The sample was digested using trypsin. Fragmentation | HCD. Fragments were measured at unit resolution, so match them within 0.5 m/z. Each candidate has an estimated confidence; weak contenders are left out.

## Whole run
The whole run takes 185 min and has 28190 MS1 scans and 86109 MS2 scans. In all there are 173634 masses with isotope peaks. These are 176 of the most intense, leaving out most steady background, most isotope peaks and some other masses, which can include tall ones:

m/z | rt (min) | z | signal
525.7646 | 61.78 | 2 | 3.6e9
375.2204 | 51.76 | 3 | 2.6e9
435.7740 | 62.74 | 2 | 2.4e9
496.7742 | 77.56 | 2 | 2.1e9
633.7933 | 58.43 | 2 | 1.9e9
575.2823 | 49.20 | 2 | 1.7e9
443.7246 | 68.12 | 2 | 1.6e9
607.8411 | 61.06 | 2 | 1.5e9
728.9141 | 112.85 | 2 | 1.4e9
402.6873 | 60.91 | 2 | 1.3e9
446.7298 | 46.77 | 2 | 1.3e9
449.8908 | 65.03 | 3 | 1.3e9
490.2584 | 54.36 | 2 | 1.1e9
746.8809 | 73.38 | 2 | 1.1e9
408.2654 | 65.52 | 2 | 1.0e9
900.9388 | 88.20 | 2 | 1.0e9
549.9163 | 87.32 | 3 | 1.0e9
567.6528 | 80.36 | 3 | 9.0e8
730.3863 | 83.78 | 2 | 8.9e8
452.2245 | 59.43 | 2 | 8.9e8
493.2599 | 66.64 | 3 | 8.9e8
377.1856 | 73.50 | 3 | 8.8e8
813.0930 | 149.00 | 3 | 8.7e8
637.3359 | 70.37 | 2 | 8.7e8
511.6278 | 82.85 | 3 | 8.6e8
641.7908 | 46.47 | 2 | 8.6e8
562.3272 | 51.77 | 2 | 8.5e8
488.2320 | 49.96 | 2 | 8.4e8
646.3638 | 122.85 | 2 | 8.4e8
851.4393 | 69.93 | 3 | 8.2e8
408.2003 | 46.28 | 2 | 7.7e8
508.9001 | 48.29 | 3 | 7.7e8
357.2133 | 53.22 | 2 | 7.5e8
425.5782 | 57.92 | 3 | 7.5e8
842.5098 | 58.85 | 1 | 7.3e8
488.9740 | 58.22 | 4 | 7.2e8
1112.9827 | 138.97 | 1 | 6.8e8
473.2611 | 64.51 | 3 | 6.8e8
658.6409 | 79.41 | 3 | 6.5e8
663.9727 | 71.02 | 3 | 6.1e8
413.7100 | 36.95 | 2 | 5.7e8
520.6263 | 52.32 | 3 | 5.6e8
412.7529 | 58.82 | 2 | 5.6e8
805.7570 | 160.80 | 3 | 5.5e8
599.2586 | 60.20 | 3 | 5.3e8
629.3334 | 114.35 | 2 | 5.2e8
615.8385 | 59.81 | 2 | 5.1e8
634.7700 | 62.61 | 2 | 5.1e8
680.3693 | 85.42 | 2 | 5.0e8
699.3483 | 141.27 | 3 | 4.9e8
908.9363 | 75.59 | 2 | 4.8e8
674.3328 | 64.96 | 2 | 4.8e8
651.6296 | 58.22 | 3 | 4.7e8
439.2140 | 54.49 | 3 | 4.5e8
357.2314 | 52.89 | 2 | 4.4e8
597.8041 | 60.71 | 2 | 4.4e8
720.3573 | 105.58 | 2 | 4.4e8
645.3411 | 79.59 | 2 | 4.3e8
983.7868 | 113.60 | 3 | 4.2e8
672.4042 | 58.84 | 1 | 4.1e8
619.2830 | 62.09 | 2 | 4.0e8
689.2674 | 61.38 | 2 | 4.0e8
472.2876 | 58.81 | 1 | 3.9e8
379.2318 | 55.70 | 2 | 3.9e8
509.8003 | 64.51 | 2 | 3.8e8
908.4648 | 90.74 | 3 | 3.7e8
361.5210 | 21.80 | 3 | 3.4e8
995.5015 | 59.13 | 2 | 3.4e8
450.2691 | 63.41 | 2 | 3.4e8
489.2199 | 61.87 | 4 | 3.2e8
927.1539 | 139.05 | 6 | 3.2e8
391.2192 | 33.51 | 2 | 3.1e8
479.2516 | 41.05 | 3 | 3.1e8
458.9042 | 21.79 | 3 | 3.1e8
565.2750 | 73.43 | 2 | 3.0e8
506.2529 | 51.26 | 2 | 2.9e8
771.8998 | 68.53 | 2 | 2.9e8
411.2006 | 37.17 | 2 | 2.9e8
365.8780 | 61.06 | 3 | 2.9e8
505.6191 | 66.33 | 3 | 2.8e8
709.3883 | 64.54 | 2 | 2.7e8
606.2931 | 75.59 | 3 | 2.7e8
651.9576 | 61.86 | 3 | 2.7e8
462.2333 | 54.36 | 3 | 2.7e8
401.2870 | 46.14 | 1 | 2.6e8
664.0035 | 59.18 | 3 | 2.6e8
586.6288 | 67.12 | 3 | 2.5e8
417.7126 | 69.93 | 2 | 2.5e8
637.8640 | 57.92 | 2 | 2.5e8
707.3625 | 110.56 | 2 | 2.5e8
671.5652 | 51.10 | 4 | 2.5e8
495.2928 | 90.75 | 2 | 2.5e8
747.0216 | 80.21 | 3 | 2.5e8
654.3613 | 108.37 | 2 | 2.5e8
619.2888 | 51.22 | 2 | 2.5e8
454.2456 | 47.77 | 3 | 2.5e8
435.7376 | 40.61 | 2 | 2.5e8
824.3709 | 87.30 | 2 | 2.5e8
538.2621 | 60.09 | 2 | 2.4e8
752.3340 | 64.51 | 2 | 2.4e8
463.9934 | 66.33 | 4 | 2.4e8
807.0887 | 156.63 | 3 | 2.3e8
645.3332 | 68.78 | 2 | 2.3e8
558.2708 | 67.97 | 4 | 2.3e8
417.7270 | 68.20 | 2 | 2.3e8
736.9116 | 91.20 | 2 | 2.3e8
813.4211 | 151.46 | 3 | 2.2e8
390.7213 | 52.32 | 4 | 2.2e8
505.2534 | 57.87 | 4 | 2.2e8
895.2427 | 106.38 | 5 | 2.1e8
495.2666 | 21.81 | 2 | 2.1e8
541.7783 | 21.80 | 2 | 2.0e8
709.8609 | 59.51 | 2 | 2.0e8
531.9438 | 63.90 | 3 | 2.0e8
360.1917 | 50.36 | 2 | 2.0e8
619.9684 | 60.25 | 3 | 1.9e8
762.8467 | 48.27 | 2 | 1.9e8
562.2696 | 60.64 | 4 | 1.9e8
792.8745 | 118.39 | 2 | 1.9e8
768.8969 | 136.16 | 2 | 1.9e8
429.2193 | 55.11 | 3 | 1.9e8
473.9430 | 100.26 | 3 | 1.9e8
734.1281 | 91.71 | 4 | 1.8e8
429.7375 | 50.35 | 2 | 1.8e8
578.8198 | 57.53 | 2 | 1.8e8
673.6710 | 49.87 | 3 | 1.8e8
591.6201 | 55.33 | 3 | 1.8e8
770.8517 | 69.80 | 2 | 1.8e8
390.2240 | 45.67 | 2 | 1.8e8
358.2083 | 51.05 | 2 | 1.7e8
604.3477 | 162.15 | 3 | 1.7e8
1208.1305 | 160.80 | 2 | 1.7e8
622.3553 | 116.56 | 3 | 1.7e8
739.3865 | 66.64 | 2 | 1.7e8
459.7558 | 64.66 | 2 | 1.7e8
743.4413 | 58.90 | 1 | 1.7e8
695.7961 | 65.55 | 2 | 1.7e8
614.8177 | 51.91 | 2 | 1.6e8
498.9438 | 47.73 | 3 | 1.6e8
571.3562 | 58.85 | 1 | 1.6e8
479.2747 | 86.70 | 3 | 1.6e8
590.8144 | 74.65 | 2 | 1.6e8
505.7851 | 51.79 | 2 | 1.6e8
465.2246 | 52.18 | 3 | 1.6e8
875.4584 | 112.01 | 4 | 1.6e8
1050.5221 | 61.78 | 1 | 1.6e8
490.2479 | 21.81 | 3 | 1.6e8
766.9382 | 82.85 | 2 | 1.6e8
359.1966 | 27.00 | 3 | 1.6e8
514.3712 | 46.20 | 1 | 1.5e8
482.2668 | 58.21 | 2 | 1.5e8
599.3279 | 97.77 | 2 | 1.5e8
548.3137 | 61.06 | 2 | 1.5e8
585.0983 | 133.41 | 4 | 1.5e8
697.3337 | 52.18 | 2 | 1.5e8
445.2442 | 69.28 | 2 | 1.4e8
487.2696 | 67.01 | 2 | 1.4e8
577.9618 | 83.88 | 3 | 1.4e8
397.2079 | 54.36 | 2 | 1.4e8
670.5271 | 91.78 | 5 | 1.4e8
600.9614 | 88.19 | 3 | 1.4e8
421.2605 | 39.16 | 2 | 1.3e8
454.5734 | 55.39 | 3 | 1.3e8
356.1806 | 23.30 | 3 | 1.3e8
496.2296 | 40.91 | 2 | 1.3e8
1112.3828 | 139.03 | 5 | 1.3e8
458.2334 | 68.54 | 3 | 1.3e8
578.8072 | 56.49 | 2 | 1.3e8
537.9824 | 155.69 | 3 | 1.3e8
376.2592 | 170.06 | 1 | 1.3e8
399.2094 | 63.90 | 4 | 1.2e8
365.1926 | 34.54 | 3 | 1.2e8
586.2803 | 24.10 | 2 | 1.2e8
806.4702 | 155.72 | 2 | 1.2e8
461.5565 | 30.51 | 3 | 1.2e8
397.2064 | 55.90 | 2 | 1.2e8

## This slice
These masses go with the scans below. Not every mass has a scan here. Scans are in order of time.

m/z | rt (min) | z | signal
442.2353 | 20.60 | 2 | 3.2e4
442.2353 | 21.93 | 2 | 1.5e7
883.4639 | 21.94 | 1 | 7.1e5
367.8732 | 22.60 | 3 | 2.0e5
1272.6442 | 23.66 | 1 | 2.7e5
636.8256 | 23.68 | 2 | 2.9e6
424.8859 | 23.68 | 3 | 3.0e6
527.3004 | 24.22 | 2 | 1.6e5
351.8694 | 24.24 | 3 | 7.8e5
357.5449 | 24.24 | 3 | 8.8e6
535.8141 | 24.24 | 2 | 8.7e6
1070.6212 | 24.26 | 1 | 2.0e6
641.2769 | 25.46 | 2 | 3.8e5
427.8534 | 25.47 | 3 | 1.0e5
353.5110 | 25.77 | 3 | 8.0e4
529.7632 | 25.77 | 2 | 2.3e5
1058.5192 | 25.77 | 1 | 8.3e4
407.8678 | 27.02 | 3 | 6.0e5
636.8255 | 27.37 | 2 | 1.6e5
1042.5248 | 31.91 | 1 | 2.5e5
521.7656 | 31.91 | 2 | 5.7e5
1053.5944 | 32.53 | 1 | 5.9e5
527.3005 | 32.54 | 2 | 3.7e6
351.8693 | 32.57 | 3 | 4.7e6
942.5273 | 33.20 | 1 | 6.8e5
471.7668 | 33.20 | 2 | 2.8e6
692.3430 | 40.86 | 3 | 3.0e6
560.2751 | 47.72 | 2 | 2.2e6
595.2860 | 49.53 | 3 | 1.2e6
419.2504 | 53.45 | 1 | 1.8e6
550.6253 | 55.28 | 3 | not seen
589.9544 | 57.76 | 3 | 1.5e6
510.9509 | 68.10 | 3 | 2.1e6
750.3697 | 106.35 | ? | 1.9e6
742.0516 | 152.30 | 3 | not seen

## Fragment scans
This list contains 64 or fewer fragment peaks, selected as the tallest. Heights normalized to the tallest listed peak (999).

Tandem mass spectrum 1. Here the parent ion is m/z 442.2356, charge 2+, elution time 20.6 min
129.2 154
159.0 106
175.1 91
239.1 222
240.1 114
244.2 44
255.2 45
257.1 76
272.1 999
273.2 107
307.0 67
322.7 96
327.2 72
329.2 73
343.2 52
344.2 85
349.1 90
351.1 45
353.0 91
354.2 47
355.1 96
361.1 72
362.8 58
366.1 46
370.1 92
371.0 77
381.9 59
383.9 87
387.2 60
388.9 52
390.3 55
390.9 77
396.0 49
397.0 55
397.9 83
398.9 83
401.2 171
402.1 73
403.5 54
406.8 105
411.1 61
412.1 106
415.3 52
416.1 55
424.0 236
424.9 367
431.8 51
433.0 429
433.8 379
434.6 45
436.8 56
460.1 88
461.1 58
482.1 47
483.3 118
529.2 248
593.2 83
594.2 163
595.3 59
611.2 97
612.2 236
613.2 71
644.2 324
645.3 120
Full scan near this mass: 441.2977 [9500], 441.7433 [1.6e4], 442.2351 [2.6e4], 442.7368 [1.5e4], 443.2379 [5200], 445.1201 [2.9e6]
Candidates, best first: {"(-17.03)-QKDKEPR": "confident, 99%"}
Peak annotations: 175.1 y1, 272.1 y2, 322.7 y5++, 327.2 a3, 355.1 b3, 401.2 y3, 433.0 parent-H2O++, 483.3 b4, 529.2 y4, 594.2 b5-H2O, 612.2 b5, 613.2 b5 M+1, 644.2 y5, 645.3 y5 M+1

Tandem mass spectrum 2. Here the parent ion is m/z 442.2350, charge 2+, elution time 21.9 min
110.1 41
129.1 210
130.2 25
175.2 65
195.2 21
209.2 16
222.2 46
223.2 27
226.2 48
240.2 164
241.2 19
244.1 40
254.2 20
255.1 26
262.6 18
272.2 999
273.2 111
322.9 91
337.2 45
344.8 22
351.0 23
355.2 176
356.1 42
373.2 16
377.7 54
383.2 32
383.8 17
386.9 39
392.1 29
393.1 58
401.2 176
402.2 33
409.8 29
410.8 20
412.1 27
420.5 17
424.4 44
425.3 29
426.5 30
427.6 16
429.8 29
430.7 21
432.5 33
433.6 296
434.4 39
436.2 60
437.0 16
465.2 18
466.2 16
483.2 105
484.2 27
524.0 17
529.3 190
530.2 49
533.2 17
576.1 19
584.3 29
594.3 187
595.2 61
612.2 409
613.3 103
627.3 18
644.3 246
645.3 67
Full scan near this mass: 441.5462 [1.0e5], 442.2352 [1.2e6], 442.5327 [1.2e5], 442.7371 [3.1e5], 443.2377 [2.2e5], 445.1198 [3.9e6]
Same precursor as scan 1. The peaks in common include that scan's b4, b5, y1, y2, y3, y4, y5 and y5++.
Candidates, best first: {"(-17.03)-QKDKEPR": "confident, 99%"}
Peak annotations: 175.2 y1, 222.2 b2-H2O, 240.2 b2, 254.2 y2-H2O, 255.1 y2-NH3, 272.2 y2, 322.9 y5++, 337.2 b3-H2O, 355.2 b3, 356.1 b3 M+1, 383.2 y3-H2O, 401.2 y3, 402.2 y3 M+1, 483.2 b4, 484.2 b4 M+1, 529.3 y4, 530.2 y4 M+1, 584.3 a5, 594.3 b5-H2O, 612.2 b5, 613.3 b5 M+1, 644.3 y5, 645.3 y5 M+1

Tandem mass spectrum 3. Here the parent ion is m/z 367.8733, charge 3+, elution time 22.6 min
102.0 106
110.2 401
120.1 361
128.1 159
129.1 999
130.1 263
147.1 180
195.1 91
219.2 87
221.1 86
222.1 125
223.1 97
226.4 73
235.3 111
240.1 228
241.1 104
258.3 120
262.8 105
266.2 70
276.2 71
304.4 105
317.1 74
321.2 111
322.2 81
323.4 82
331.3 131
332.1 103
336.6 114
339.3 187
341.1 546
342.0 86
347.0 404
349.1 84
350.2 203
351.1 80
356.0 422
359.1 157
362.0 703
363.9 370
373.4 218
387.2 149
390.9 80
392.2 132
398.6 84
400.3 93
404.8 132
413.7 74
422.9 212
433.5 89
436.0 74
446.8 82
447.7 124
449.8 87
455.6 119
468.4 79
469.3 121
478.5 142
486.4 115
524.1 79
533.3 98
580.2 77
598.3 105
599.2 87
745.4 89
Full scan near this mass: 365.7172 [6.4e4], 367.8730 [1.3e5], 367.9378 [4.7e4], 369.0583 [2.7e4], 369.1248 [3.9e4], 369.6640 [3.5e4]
Candidates, best first: {"EKVFEKH(+57.02)K": "likely, 65%", "EKVFEK(+57.02)HK": "unlikely, 5%"}
Peak annotations under the best match: 102.0 a1, 120.1 immonium F, 129.1 y1-H2O, 147.1 y1, 240.1 b2-H2O, 258.3 b2, 317.1 b5++, 339.3 b3-H2O, 341.1 y2, 362.0 parent-H2O+++, 373.4 y5++, 413.7 y6-H2O++, 422.9 y6++, 469.3 y3, 580.2 y4-H2O, 598.3 y4, 745.4 y5

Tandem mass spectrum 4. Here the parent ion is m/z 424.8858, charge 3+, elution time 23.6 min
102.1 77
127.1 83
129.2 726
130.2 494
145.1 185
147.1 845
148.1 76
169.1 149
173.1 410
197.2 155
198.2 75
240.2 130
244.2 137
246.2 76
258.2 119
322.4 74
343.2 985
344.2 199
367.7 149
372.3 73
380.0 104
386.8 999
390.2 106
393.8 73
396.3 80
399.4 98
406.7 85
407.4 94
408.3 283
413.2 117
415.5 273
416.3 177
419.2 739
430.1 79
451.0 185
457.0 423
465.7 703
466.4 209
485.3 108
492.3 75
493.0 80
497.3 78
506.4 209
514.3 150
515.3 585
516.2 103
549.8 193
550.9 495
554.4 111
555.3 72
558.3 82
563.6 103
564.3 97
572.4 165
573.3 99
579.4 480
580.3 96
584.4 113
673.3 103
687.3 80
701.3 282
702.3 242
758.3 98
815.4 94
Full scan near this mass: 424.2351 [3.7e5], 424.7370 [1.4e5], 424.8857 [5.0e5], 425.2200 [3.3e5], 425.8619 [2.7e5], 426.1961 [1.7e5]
Candidates, best first: {"DGAEKEKGDPVK": "confident, 99%"}
Peak annotations: 129.2 y1-H2O, 145.1 a2, 147.1 y1, 173.1 b2, 244.2 b3, 246.2 y2, 322.4 y6++, 343.2 y3, 367.7 y10+++, 380.0 b7++, 386.8 y7++ or y11+++, 399.4 b8-H2O++, 408.3 b8++, 419.2 parent-H2O+++, 451.0 y8++, 457.0 b9-H2O++, 465.7 b9++, 497.3 y5-H2O, 514.3 b10++, 515.3 y5, 516.2 y5 M+1, 550.9 y10++, 579.4 y11++, 758.3 b7, 815.4 b8

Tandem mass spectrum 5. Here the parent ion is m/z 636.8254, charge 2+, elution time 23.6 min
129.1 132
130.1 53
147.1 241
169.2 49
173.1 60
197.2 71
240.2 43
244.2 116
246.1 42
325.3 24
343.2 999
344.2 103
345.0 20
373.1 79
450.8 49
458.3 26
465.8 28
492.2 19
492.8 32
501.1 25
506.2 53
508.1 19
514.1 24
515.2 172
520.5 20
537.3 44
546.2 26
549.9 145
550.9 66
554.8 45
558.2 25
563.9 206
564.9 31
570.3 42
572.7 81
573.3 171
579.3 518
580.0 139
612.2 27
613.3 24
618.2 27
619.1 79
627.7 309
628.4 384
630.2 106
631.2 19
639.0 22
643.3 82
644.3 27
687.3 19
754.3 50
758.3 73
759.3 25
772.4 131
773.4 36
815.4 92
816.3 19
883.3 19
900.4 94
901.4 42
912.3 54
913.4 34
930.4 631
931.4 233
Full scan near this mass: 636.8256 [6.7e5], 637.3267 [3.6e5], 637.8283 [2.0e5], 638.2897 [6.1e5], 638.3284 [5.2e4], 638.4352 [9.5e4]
The same neutral mass as scan 4, in a different charge state and at about the same time. Shared peaks include that scan's b7, b8, y1, y2, y3, y5, y8++ and y11++.
Candidates, best first: {"DGAEKEKGDPVK": "confident, 99%"}
Peak annotations: 129.1 y1-H2O, 147.1 y1, 173.1 b2, 244.2 b3, 246.1 y2, 325.3 y3-H2O, 343.2 y3, 373.1 b4, 450.8 y8++, 458.3 y4, 501.1 b5, 515.2 y5, 563.9 b11++, 579.3 y11++, 612.2 b6-H2O, 627.7 parent-H2O++, 630.2 b6, 631.2 b6 M+1, 643.3 y6, 644.3 y6 M+1, 754.3 y7-H2O, 758.3 b7, 759.3 b7 M+1, 772.4 y7, 773.4 y7 M+1, 815.4 b8, 816.3 b8 M+1, 900.4 y8, 901.4 y8 M+1, 912.3 b9-H2O, 930.4 b9, 931.4 b9 M+1

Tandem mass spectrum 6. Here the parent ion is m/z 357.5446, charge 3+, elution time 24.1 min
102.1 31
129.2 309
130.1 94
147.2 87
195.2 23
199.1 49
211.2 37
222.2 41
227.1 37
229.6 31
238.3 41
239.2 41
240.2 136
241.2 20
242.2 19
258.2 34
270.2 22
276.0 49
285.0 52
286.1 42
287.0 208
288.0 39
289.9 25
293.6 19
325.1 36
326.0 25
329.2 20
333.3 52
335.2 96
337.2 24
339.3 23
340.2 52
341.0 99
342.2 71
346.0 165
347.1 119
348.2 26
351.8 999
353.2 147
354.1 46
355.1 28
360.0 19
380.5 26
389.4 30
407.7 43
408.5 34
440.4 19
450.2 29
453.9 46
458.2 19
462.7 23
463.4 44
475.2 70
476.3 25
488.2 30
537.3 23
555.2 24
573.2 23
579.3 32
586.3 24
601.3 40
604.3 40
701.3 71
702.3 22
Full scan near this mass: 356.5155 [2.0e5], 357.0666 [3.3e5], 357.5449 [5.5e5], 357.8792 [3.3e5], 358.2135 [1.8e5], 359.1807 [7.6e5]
Candidates, best first: {"QKLPEKAEK": "confident, 99%"}
Peak annotations: 129.2 b2++, 147.2 y1, 240.2 b2-NH3, 276.0 y2, 329.2 y3-H2O, 347.1 y3, 353.2 b3-NH3, 354.1 b3-NH3 M+1, 407.7 y7++, 475.2 y4, 476.3 y4 M+1, 604.3 y5, 701.3 y6, 702.3 y6 M+1

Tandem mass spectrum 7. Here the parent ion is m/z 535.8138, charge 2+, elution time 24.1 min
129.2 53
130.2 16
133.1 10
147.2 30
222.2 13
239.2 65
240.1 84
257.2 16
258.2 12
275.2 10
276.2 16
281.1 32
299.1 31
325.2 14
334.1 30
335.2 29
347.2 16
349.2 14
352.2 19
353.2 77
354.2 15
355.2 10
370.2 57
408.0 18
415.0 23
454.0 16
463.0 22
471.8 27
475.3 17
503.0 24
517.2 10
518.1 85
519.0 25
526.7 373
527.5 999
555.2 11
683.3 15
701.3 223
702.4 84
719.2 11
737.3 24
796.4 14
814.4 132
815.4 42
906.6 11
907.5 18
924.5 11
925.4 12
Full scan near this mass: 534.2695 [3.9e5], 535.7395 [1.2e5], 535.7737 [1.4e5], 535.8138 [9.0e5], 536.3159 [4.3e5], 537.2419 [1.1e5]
Candidates, best first: {"QKLPEKAEK": "confident, 99%"}
Peak annotations: 129.2 y1-H2O, 147.2 y1, 239.2 b2-H2O, 240.1 b2-NH3, 353.2 b3-NH3, 354.2 b3-NH3 M+1, 370.2 b3, 471.8 y8++, 526.7 parent-H2O++, 701.3 y6, 702.4 y6 M+1, 814.4 y7, 815.4 y7 M+1

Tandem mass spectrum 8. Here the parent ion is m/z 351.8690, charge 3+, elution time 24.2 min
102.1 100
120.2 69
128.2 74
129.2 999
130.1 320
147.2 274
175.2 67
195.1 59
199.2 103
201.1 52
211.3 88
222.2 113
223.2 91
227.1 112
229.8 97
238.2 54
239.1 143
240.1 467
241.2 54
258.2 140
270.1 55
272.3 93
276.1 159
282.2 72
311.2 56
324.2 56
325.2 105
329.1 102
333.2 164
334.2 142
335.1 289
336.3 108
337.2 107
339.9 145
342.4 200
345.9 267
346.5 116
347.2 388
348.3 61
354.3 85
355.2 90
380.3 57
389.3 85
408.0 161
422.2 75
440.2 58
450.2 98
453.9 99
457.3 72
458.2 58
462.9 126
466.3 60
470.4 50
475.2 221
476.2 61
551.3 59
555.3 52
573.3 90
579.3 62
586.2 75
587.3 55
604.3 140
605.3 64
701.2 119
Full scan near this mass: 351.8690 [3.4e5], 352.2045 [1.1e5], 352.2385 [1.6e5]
Relative to scan 6, the neutral mass is about 17.03 Da lighter. The peaks in common include that scan's y1, y2, y3, y4, y5 and y7++.
Candidates, best first: {"(-17.03)-QKLPEKAEK": "confident, 99%"}
Peak annotations: 129.2 y1-H2O, 147.2 y1, 238.2 y4++, 240.1 b2, 276.1 y2, 325.2 a3, 329.1 y3-H2O, 347.2 y3, 354.3 b6++, 408.0 y7++, 450.2 b4, 475.2 y4, 476.2 y4 M+1, 579.3 b5, 604.3 y5, 605.3 y5 M+1

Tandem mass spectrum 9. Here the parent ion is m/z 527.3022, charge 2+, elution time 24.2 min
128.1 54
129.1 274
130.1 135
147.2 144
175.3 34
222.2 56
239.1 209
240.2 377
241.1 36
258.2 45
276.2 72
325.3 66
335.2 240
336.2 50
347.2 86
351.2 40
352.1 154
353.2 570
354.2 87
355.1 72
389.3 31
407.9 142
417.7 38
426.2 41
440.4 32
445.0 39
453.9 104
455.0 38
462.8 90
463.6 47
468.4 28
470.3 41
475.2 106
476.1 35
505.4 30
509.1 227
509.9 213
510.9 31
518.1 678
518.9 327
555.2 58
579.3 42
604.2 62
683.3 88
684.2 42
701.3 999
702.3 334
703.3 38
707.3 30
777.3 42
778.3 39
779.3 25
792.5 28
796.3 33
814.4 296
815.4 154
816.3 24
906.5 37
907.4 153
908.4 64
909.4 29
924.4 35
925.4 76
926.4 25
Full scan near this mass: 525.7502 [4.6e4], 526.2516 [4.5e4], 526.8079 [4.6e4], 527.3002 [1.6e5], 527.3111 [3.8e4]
Same neutral mass as scan 8, in a different charge state and at about the same time. Recurring here: scan 8's b2, b5, y1, y2, y3, y4, y5 and y7++.
Candidates, best first: {"(-17.03)-QKLPEKAEK": "confident, 99%"}
Peak annotations: 129.1 y1-H2O, 147.2 y1, 222.2 b2-H2O, 240.2 b2, 258.2 y2-H2O, 276.2 y2, 325.3 a3, 335.2 b3-H2O, 347.2 y3, 351.2 y6++, 353.2 b3, 354.2 b3 M+1, 407.9 y7++, 462.8 y8-H2O++, 475.2 y4, 476.1 y4 M+1, 518.1 parent-H2O++, 579.3 b5, 604.2 y5, 683.3 y6-H2O, 684.2 y6-H2O M+1, 701.3 y6, 702.3 y6 M+1, 707.3 b6, 796.3 y7-H2O, 814.4 y7, 815.4 y7 M+1, 907.4 b8, 908.4 b8 M+1, 924.4 y8-H2O, 925.4 y8-NH3, 926.4 y8-NH3 M+1

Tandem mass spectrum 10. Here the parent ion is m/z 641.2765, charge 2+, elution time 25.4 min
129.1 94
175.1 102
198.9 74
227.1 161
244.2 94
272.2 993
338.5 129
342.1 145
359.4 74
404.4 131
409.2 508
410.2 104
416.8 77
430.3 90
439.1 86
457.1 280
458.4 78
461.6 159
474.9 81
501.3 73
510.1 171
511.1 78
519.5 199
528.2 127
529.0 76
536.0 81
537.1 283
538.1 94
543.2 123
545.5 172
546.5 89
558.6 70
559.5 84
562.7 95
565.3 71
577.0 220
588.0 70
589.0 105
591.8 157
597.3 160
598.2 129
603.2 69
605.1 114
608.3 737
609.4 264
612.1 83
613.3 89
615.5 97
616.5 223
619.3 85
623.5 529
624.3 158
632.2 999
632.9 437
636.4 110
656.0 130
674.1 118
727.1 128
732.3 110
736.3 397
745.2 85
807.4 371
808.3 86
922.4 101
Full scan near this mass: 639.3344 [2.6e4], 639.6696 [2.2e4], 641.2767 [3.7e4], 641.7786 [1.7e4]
Candidates, best first: {"EDDDAQAQHPR": "confident, 99%"}
Peak annotations: 175.1 y1, 272.2 y2, 342.1 b3-H2O, 404.4 y7++, 409.2 y3, 410.2 y3 M+1, 457.1 b4-H2O, 537.1 y4, 538.1 y4 M+1, 608.3 y5, 609.4 y5 M+1, 632.2 parent-H2O++, 674.1 b6, 736.3 y6, 745.2 b7, 807.4 y7, 808.3 y7 M+1, 922.4 y8

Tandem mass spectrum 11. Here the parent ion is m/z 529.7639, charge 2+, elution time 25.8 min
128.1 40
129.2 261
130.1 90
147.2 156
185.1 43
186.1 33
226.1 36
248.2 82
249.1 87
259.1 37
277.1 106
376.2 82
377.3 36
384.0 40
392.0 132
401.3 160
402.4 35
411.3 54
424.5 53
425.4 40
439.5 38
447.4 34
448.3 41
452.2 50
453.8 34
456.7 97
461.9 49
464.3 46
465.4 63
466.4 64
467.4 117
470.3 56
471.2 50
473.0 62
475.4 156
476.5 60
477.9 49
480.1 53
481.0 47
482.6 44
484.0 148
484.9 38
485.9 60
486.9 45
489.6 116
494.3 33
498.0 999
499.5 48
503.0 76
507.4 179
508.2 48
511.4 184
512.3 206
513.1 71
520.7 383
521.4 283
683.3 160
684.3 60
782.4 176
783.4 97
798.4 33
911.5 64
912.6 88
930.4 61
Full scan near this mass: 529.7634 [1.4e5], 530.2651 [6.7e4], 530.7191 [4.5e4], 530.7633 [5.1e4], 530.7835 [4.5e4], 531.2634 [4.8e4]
Candidates, best first: {"M(+15.99)EVK(+57.02)SYTK": "probable, 90%"}
Peak annotations: 129.2 y1-H2O, 147.2 y1, 248.2 y2, 249.1 a2, 259.1 b2-H2O, 277.1 b2, 376.2 b3, 392.0 y6++, 411.3 y3, 456.7 b7++ or y7++, 520.7 parent-H2O++, 683.3 y5, 684.3 y5 M+1, 782.4 y6, 783.4 y6 M+1, 911.5 y7, 912.6 b7

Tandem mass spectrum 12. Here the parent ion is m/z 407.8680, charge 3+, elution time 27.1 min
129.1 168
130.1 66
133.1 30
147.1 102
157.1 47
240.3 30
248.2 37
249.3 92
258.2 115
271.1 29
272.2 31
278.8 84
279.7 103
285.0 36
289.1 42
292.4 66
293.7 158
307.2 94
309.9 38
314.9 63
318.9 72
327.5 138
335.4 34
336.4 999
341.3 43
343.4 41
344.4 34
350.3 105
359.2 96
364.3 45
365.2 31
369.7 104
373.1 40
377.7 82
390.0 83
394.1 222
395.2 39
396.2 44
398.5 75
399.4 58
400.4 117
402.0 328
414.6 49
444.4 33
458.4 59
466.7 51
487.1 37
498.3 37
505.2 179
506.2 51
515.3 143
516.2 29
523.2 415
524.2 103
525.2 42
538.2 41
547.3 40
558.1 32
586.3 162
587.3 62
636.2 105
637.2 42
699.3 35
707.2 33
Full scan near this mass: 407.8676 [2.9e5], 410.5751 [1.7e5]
Candidates, best first: {"DRKDALESC(+57.02)K": "confident, 99%"}
Peak annotations: 129.1 y1-H2O, 147.1 y1, 258.2 b4++, 272.2 b2, 289.1 y2-H2O, 293.7 b5++, 307.2 y2, 350.3 b6++, 359.2 b9+++, 369.7 y9+++, 394.1 y3, 395.2 y3 M+1, 402.0 parent-H2O+++, 458.4 b8++, 505.2 y4-H2O, 515.3 b4, 516.2 b4 M+1, 523.2 y4, 524.2 y4 M+1, 538.2 b9++, 586.3 b5, 587.3 b5 M+1, 636.2 y5, 637.2 y5 M+1

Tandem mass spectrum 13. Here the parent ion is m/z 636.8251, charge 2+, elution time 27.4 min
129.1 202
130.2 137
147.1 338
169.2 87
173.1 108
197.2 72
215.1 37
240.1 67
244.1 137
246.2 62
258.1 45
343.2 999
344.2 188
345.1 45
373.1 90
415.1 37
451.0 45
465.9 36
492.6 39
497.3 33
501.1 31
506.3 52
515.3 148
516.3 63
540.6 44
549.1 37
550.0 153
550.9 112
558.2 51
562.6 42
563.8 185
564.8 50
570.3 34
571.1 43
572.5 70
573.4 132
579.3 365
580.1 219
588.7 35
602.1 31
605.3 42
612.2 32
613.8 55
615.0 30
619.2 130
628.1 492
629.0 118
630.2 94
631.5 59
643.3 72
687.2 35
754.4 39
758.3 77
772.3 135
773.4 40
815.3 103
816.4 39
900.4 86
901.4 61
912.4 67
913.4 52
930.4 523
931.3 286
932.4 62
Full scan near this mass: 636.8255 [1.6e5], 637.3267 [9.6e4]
The same neutral mass as scan 4, in a different charge state, but 4 min later. Recurring here: scan 4's b3, b7, b8, y1, y2, y3, y5 and y11++.
Candidates, best first: {"DGAEKEKGDPVK": "confident, 99%"}
Peak annotations: 129.1 y1-H2O, 147.1 y1, 173.1 b2, 244.1 b3, 246.2 y2, 343.2 y3, 373.1 b4, 497.3 y5-H2O, 501.1 b5, 515.3 y5, 516.3 y5 M+1, 563.8 b11++, 579.3 y11++, 612.2 b6-H2O, 628.1 parent-H2O++, 643.3 y6, 754.4 y7-H2O, 758.3 b7, 772.3 y7, 773.4 y7 M+1, 815.3 b8, 816.4 b8 M+1, 900.4 y8, 901.4 y8 M+1, 912.4 b9-H2O, 930.4 b9, 931.3 b9 M+1

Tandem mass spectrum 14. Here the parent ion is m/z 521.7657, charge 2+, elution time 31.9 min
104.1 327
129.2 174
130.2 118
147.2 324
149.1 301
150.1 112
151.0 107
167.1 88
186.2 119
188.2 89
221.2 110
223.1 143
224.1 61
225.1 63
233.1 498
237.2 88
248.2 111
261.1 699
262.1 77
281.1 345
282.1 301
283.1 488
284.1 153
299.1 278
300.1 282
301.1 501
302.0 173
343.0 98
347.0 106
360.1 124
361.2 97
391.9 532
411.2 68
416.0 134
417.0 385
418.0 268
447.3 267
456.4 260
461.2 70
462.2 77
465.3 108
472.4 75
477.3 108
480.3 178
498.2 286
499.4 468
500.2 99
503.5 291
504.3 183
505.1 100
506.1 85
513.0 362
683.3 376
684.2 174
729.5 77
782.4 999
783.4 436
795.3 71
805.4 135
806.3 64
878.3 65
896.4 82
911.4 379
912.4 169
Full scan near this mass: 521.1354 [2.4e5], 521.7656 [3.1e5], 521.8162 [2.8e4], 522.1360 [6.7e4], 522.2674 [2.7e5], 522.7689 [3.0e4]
Relative to scan 11, this peptide measures about 16.00 Da lighter. The peaks in common include scan 11's y1, y2, y3, y5, y6, y6++ and y7. Shifted by that mass: scan 11's b2 to 261.1, b3 to 360.1, b7 to 896.4.
Candidates, best first: {"MEVK(+57.02)SYTK": "probable, 90%"}
Peak annotations: 147.2 y1, 233.1 a2, 248.2 y2, 261.1 b2, 360.1 b3, 391.9 y6++, 411.2 y3, 456.4 y7++, 498.2 y4, 513.0 parent-H2O++, 683.3 y5, 684.2 y5 M+1, 782.4 y6, 783.4 y6 M+1, 795.3 b6, 878.3 b7-H2O, 896.4 b7, 911.4 y7, 912.4 y7 M+1

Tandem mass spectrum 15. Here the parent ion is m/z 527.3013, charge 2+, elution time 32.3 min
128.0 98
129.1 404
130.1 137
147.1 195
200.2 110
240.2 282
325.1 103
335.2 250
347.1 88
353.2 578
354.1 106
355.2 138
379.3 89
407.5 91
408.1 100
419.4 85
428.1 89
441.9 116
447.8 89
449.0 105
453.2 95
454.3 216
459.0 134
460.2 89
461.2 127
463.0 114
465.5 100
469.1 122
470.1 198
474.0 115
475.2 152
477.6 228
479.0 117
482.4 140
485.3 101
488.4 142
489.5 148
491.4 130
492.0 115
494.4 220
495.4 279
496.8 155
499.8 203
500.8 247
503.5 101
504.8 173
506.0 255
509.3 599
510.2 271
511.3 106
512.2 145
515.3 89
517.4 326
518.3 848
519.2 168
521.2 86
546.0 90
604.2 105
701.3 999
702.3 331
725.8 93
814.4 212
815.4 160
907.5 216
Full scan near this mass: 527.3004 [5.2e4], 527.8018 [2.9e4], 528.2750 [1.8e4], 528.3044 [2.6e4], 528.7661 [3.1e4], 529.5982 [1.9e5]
Same precursor as scan 9, but 8 min later. The peaks in common include scan 9's b3, b8, y1, y3, y4, y5, y6 and y7.
Candidates, best first: {"(-17.03)-QKLPEKAEK": "confident, 99%"}
Peak annotations: 129.1 y1-H2O, 147.1 y1, 240.2 b2, 325.1 a3, 335.2 b3-H2O, 347.1 y3, 353.2 b3, 354.1 b3 M+1, 475.2 y4, 518.3 parent-H2O++, 604.2 y5, 701.3 y6, 702.3 y6 M+1, 814.4 y7, 907.5 b8

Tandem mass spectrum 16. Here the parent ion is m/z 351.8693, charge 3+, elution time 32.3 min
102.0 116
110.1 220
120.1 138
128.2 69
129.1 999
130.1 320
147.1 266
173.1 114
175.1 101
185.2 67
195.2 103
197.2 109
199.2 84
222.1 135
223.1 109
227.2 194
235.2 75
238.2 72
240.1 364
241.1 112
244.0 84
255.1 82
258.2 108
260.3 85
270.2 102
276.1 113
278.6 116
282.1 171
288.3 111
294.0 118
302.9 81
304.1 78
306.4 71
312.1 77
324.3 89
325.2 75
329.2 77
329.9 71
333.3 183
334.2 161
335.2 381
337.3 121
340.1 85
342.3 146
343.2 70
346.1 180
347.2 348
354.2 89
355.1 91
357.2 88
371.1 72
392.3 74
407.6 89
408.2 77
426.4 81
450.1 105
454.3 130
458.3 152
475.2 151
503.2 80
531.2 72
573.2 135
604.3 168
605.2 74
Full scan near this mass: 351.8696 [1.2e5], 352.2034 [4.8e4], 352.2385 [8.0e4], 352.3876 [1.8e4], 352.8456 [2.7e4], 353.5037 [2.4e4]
The same precursor as scan 8, but 8 min later. Shared peaks include scan 8's b6++, y1, y2, y3, y4, y4++, y5 and y7++.
Candidates, best first: {"(-17.03)-QKLPEKAEK": "confident, 99%"}
Peak annotations: 129.1 y1-H2O, 147.1 y1, 222.1 b2-H2O, 238.2 y4++, 240.1 b2, 276.1 y2, 302.9 y5++, 329.2 y3-H2O, 335.2 b3-H2O, 347.2 y3, 354.2 b6++, 408.2 y7++, 454.3 b8++, 475.2 y4, 604.3 y5, 605.2 y5 M+1

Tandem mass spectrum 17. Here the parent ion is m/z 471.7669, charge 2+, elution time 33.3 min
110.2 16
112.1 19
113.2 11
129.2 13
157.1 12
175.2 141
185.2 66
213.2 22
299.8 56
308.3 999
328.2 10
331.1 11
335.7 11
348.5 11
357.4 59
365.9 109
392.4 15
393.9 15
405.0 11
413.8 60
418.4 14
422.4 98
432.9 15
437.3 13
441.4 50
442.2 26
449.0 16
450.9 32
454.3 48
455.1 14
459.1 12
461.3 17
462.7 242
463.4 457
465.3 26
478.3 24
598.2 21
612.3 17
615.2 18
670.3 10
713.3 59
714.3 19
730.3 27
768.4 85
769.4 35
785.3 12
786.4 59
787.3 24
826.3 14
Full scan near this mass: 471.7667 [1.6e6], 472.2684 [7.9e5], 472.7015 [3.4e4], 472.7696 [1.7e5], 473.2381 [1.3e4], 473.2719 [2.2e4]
Candidates, best first: {"VLDHFRR": "confident, 99%"}
Peak annotations: 175.2 y1, 185.2 a2, 213.2 b2, 308.3 y4++, 365.9 y5++, 422.4 y6++, 462.7 parent-H2O++, 465.3 b4, 478.3 y3, 598.2 y4-NH3, 713.3 y5-NH3, 714.3 y5-NH3 M+1, 730.3 y5, 768.4 b6, 769.4 b6 M+1

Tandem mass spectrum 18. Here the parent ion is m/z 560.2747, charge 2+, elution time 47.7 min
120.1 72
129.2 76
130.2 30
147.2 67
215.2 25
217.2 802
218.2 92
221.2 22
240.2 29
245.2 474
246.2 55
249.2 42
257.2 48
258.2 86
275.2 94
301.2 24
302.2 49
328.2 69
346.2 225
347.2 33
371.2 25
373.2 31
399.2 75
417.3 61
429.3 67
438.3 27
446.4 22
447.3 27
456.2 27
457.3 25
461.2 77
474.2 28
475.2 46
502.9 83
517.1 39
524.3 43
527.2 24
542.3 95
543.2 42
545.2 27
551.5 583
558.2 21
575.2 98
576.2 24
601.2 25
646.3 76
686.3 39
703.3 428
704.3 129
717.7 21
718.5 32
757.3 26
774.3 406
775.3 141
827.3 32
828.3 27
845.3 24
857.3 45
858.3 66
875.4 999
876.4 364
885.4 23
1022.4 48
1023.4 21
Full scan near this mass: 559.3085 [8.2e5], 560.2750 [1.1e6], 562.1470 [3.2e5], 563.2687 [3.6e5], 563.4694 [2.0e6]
Candidates, best first: {"PFTAGANGEQK": "confident, 99%"}
Peak annotations: 120.1 immonium F, 147.2 y1, 217.2 a2, 245.2 b2, 257.2 y2-H2O, 258.2 y2-NH3, 275.2 y2, 328.2 b3-H2O, 346.2 b3, 399.2 b4-H2O, 417.3 b4, 456.2 b5-H2O, 461.2 y4, 474.2 b5, 502.9 y10-H2O++, 527.2 b6-H2O, 545.2 b6, 551.5 parent-H2O++, 558.2 y5-NH3, 575.2 y5, 576.2 y5 M+1, 646.3 y6, 686.3 y7-NH3, 703.3 y7, 704.3 y7 M+1, 757.3 y8-NH3, 774.3 y8, 775.3 y8 M+1, 827.3 b9-H2O, 845.3 b9, 857.3 y9-H2O, 858.3 y9-NH3, 875.4 y9, 876.4 y9 M+1, 1022.4 y10, 1023.4 y10 M+1

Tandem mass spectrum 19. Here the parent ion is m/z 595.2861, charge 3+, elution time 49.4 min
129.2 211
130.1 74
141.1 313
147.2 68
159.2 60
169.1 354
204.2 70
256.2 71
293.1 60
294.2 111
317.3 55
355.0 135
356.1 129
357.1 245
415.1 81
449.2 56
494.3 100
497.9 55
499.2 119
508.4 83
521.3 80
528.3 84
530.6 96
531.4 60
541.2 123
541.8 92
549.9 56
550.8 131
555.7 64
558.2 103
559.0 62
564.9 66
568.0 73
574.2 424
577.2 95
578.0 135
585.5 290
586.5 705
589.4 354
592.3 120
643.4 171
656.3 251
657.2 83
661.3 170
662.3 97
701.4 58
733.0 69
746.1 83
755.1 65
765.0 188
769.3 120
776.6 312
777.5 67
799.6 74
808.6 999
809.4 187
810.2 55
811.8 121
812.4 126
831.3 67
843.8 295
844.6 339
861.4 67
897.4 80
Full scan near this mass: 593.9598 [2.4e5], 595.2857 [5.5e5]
Candidates, best first: {"PASGADSKDWLAGPHM(+15.99)K": "confident, 99%"}
Peak annotations: 141.1 a2, 147.2 y1, 159.2 immonium W, 169.1 b2, 256.2 b3, 294.2 y2, 499.2 b6 or b10-H2O++, 508.4 b10++, 528.3 y4, 564.9 b11++, 585.5 y5, 586.5 b7, 589.4 parent-H2O+++, 643.4 y11++, 656.3 y6, 657.2 y6 M+1, 746.1 b15++, 765.0 y14++, 769.3 y7, 799.6 y15-H2O++, 808.6 y15++

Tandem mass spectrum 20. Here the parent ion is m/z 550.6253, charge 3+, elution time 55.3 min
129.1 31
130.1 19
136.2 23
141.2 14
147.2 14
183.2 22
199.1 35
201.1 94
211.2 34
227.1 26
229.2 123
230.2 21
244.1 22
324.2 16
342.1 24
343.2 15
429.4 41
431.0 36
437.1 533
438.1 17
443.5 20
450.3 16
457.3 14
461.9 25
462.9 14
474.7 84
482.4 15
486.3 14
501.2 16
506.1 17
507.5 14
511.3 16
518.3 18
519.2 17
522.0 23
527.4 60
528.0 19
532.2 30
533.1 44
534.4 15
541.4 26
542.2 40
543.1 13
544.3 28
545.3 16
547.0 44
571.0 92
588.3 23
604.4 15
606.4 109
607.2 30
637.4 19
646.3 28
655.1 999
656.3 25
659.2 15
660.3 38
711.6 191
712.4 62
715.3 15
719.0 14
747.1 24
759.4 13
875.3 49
Candidates, best first: {"EVLPASPRPDQSRPT": "confident, 99%"}
Peak annotations: 199.1 y2-H2O, 201.1 a2, 211.2 b2-H2O, 229.2 b2, 342.1 b3, 437.1 y12+++, 474.7 b9++ or y13+++, 527.4 y9++, 571.0 y10++, 588.3 y5, 606.4 y11++, 655.1 y12++, 711.6 y13++

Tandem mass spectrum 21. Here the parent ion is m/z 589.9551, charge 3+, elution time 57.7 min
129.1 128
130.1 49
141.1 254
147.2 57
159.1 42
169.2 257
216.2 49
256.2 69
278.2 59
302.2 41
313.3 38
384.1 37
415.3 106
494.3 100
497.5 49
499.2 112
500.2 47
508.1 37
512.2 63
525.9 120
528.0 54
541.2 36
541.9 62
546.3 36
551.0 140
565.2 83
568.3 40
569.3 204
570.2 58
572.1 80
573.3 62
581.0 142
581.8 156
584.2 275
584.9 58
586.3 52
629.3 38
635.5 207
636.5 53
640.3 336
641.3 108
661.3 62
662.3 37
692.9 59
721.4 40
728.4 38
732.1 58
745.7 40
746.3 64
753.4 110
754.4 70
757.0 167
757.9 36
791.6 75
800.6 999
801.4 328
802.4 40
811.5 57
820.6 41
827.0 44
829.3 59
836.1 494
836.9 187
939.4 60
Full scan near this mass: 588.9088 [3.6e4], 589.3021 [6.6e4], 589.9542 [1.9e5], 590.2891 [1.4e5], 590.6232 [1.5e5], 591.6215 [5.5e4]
Against scan 19, the neutral mass is about 15.99 Da lighter. The peaks in common include scan 19's b2, b3, b7, b11++ and y1. Shifted by that mass: scan 19's y2 to 278.2, y4 to 512.2, y5 to 569.3, y6 to 640.3, y7 to 753.4.
Candidates, best first: {"PASGADSKDWLAGPHMK": "confident, 99%"}
Peak annotations: 129.1 y1-H2O, 141.1 a2, 147.2 y1, 159.1 immonium W, 169.2 b2, 256.2 b3, 278.2 y2, 313.3 b4, 384.1 b5, 415.3 y3 or b9++, 494.3 y4-H2O, 499.2 b6, 500.2 b6 M+1, 512.2 y4, 565.2 b11++, 568.3 b7-H2O, 569.3 y5, 570.2 y5 M+1, 584.2 parent-H2O+++, 586.3 b7, 635.5 y11++, 640.3 y6, 641.3 y6 M+1, 692.9 y12++, 728.4 y13++, 753.4 y7, 754.4 y7 M+1, 757.0 y14++, 800.6 y15++, 829.3 b9, 836.1 y16++, 939.4 y8

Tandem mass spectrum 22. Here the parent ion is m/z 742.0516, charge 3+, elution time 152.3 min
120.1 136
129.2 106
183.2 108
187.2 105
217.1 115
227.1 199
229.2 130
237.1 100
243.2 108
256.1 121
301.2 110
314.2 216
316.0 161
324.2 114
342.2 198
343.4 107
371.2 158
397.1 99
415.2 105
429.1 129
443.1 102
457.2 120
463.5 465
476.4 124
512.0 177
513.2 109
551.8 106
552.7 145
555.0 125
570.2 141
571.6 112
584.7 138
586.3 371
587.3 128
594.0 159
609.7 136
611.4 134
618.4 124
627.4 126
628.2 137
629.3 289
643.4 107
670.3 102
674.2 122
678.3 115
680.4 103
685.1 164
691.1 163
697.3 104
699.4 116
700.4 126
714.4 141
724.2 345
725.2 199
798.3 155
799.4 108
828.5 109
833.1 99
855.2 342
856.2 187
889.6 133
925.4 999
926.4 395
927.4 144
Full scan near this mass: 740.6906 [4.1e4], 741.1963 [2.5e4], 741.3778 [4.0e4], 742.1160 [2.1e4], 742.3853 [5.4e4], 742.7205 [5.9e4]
Candidates, best first: {"PEDDLDLGPFSLPELPLQTK": "confident, 99%"}
Peak annotations: 120.1 immonium F, 227.1 b2, 314.2 a3, 342.2 b3, 457.2 b4, 463.5 y8++, 570.2 b5, 586.3 y5, 587.3 y5 M+1, 594.0 b11++, 685.1 b6, 699.4 y6, 798.3 b7, 828.5 y7, 855.2 b8, 856.2 b8 M+1, 925.4 y8, 926.4 y8 M+1

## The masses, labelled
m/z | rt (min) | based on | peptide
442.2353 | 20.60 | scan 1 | (-17.03)-QKDKEPR
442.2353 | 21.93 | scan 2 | (-17.03)-QKDKEPR
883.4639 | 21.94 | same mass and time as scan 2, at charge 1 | (-17.03)-QKDKEPR
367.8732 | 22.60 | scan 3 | EKVFEKH(+57.02)K (uncertain)
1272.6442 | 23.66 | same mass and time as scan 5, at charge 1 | DGAEKEKGDPVK
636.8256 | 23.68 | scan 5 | DGAEKEKGDPVK
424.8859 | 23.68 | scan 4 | DGAEKEKGDPVK
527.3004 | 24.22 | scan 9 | (-17.03)-QKLPEKAEK
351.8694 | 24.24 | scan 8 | (-17.03)-QKLPEKAEK
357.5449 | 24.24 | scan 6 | QKLPEKAEK
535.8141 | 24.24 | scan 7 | QKLPEKAEK
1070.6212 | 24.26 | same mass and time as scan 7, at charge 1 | QKLPEKAEK
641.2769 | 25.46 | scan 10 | EDDDAQAQHPR
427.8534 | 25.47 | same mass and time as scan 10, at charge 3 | EDDDAQAQHPR
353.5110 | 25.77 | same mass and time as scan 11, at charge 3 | M(+15.99)EVK(+57.02)SYTK
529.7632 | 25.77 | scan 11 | M(+15.99)EVK(+57.02)SYTK
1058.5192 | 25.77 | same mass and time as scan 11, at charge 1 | M(+15.99)EVK(+57.02)SYTK
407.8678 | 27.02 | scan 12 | DRKDALESC(+57.02)K
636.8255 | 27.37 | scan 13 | DGAEKEKGDPVK
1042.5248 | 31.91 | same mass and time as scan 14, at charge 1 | MEVK(+57.02)SYTK
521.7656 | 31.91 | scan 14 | MEVK(+57.02)SYTK
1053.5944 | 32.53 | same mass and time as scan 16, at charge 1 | (-17.03)-QKLPEKAEK
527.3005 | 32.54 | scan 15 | (-17.03)-QKLPEKAEK
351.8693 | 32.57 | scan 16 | (-17.03)-QKLPEKAEK
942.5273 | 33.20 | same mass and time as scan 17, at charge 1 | VLDHFRR
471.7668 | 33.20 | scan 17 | VLDHFRR
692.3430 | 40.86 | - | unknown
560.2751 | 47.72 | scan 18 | PFTAGANGEQK
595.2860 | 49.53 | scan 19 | PASGADSKDWLAGPHM(+15.99)K
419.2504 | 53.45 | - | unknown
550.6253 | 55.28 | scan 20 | EVLPASPRPDQSRPT
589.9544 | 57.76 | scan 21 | PASGADSKDWLAGPHMK
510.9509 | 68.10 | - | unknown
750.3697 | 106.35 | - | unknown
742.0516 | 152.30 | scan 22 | PEDDLDLGPFSLPELPLQTK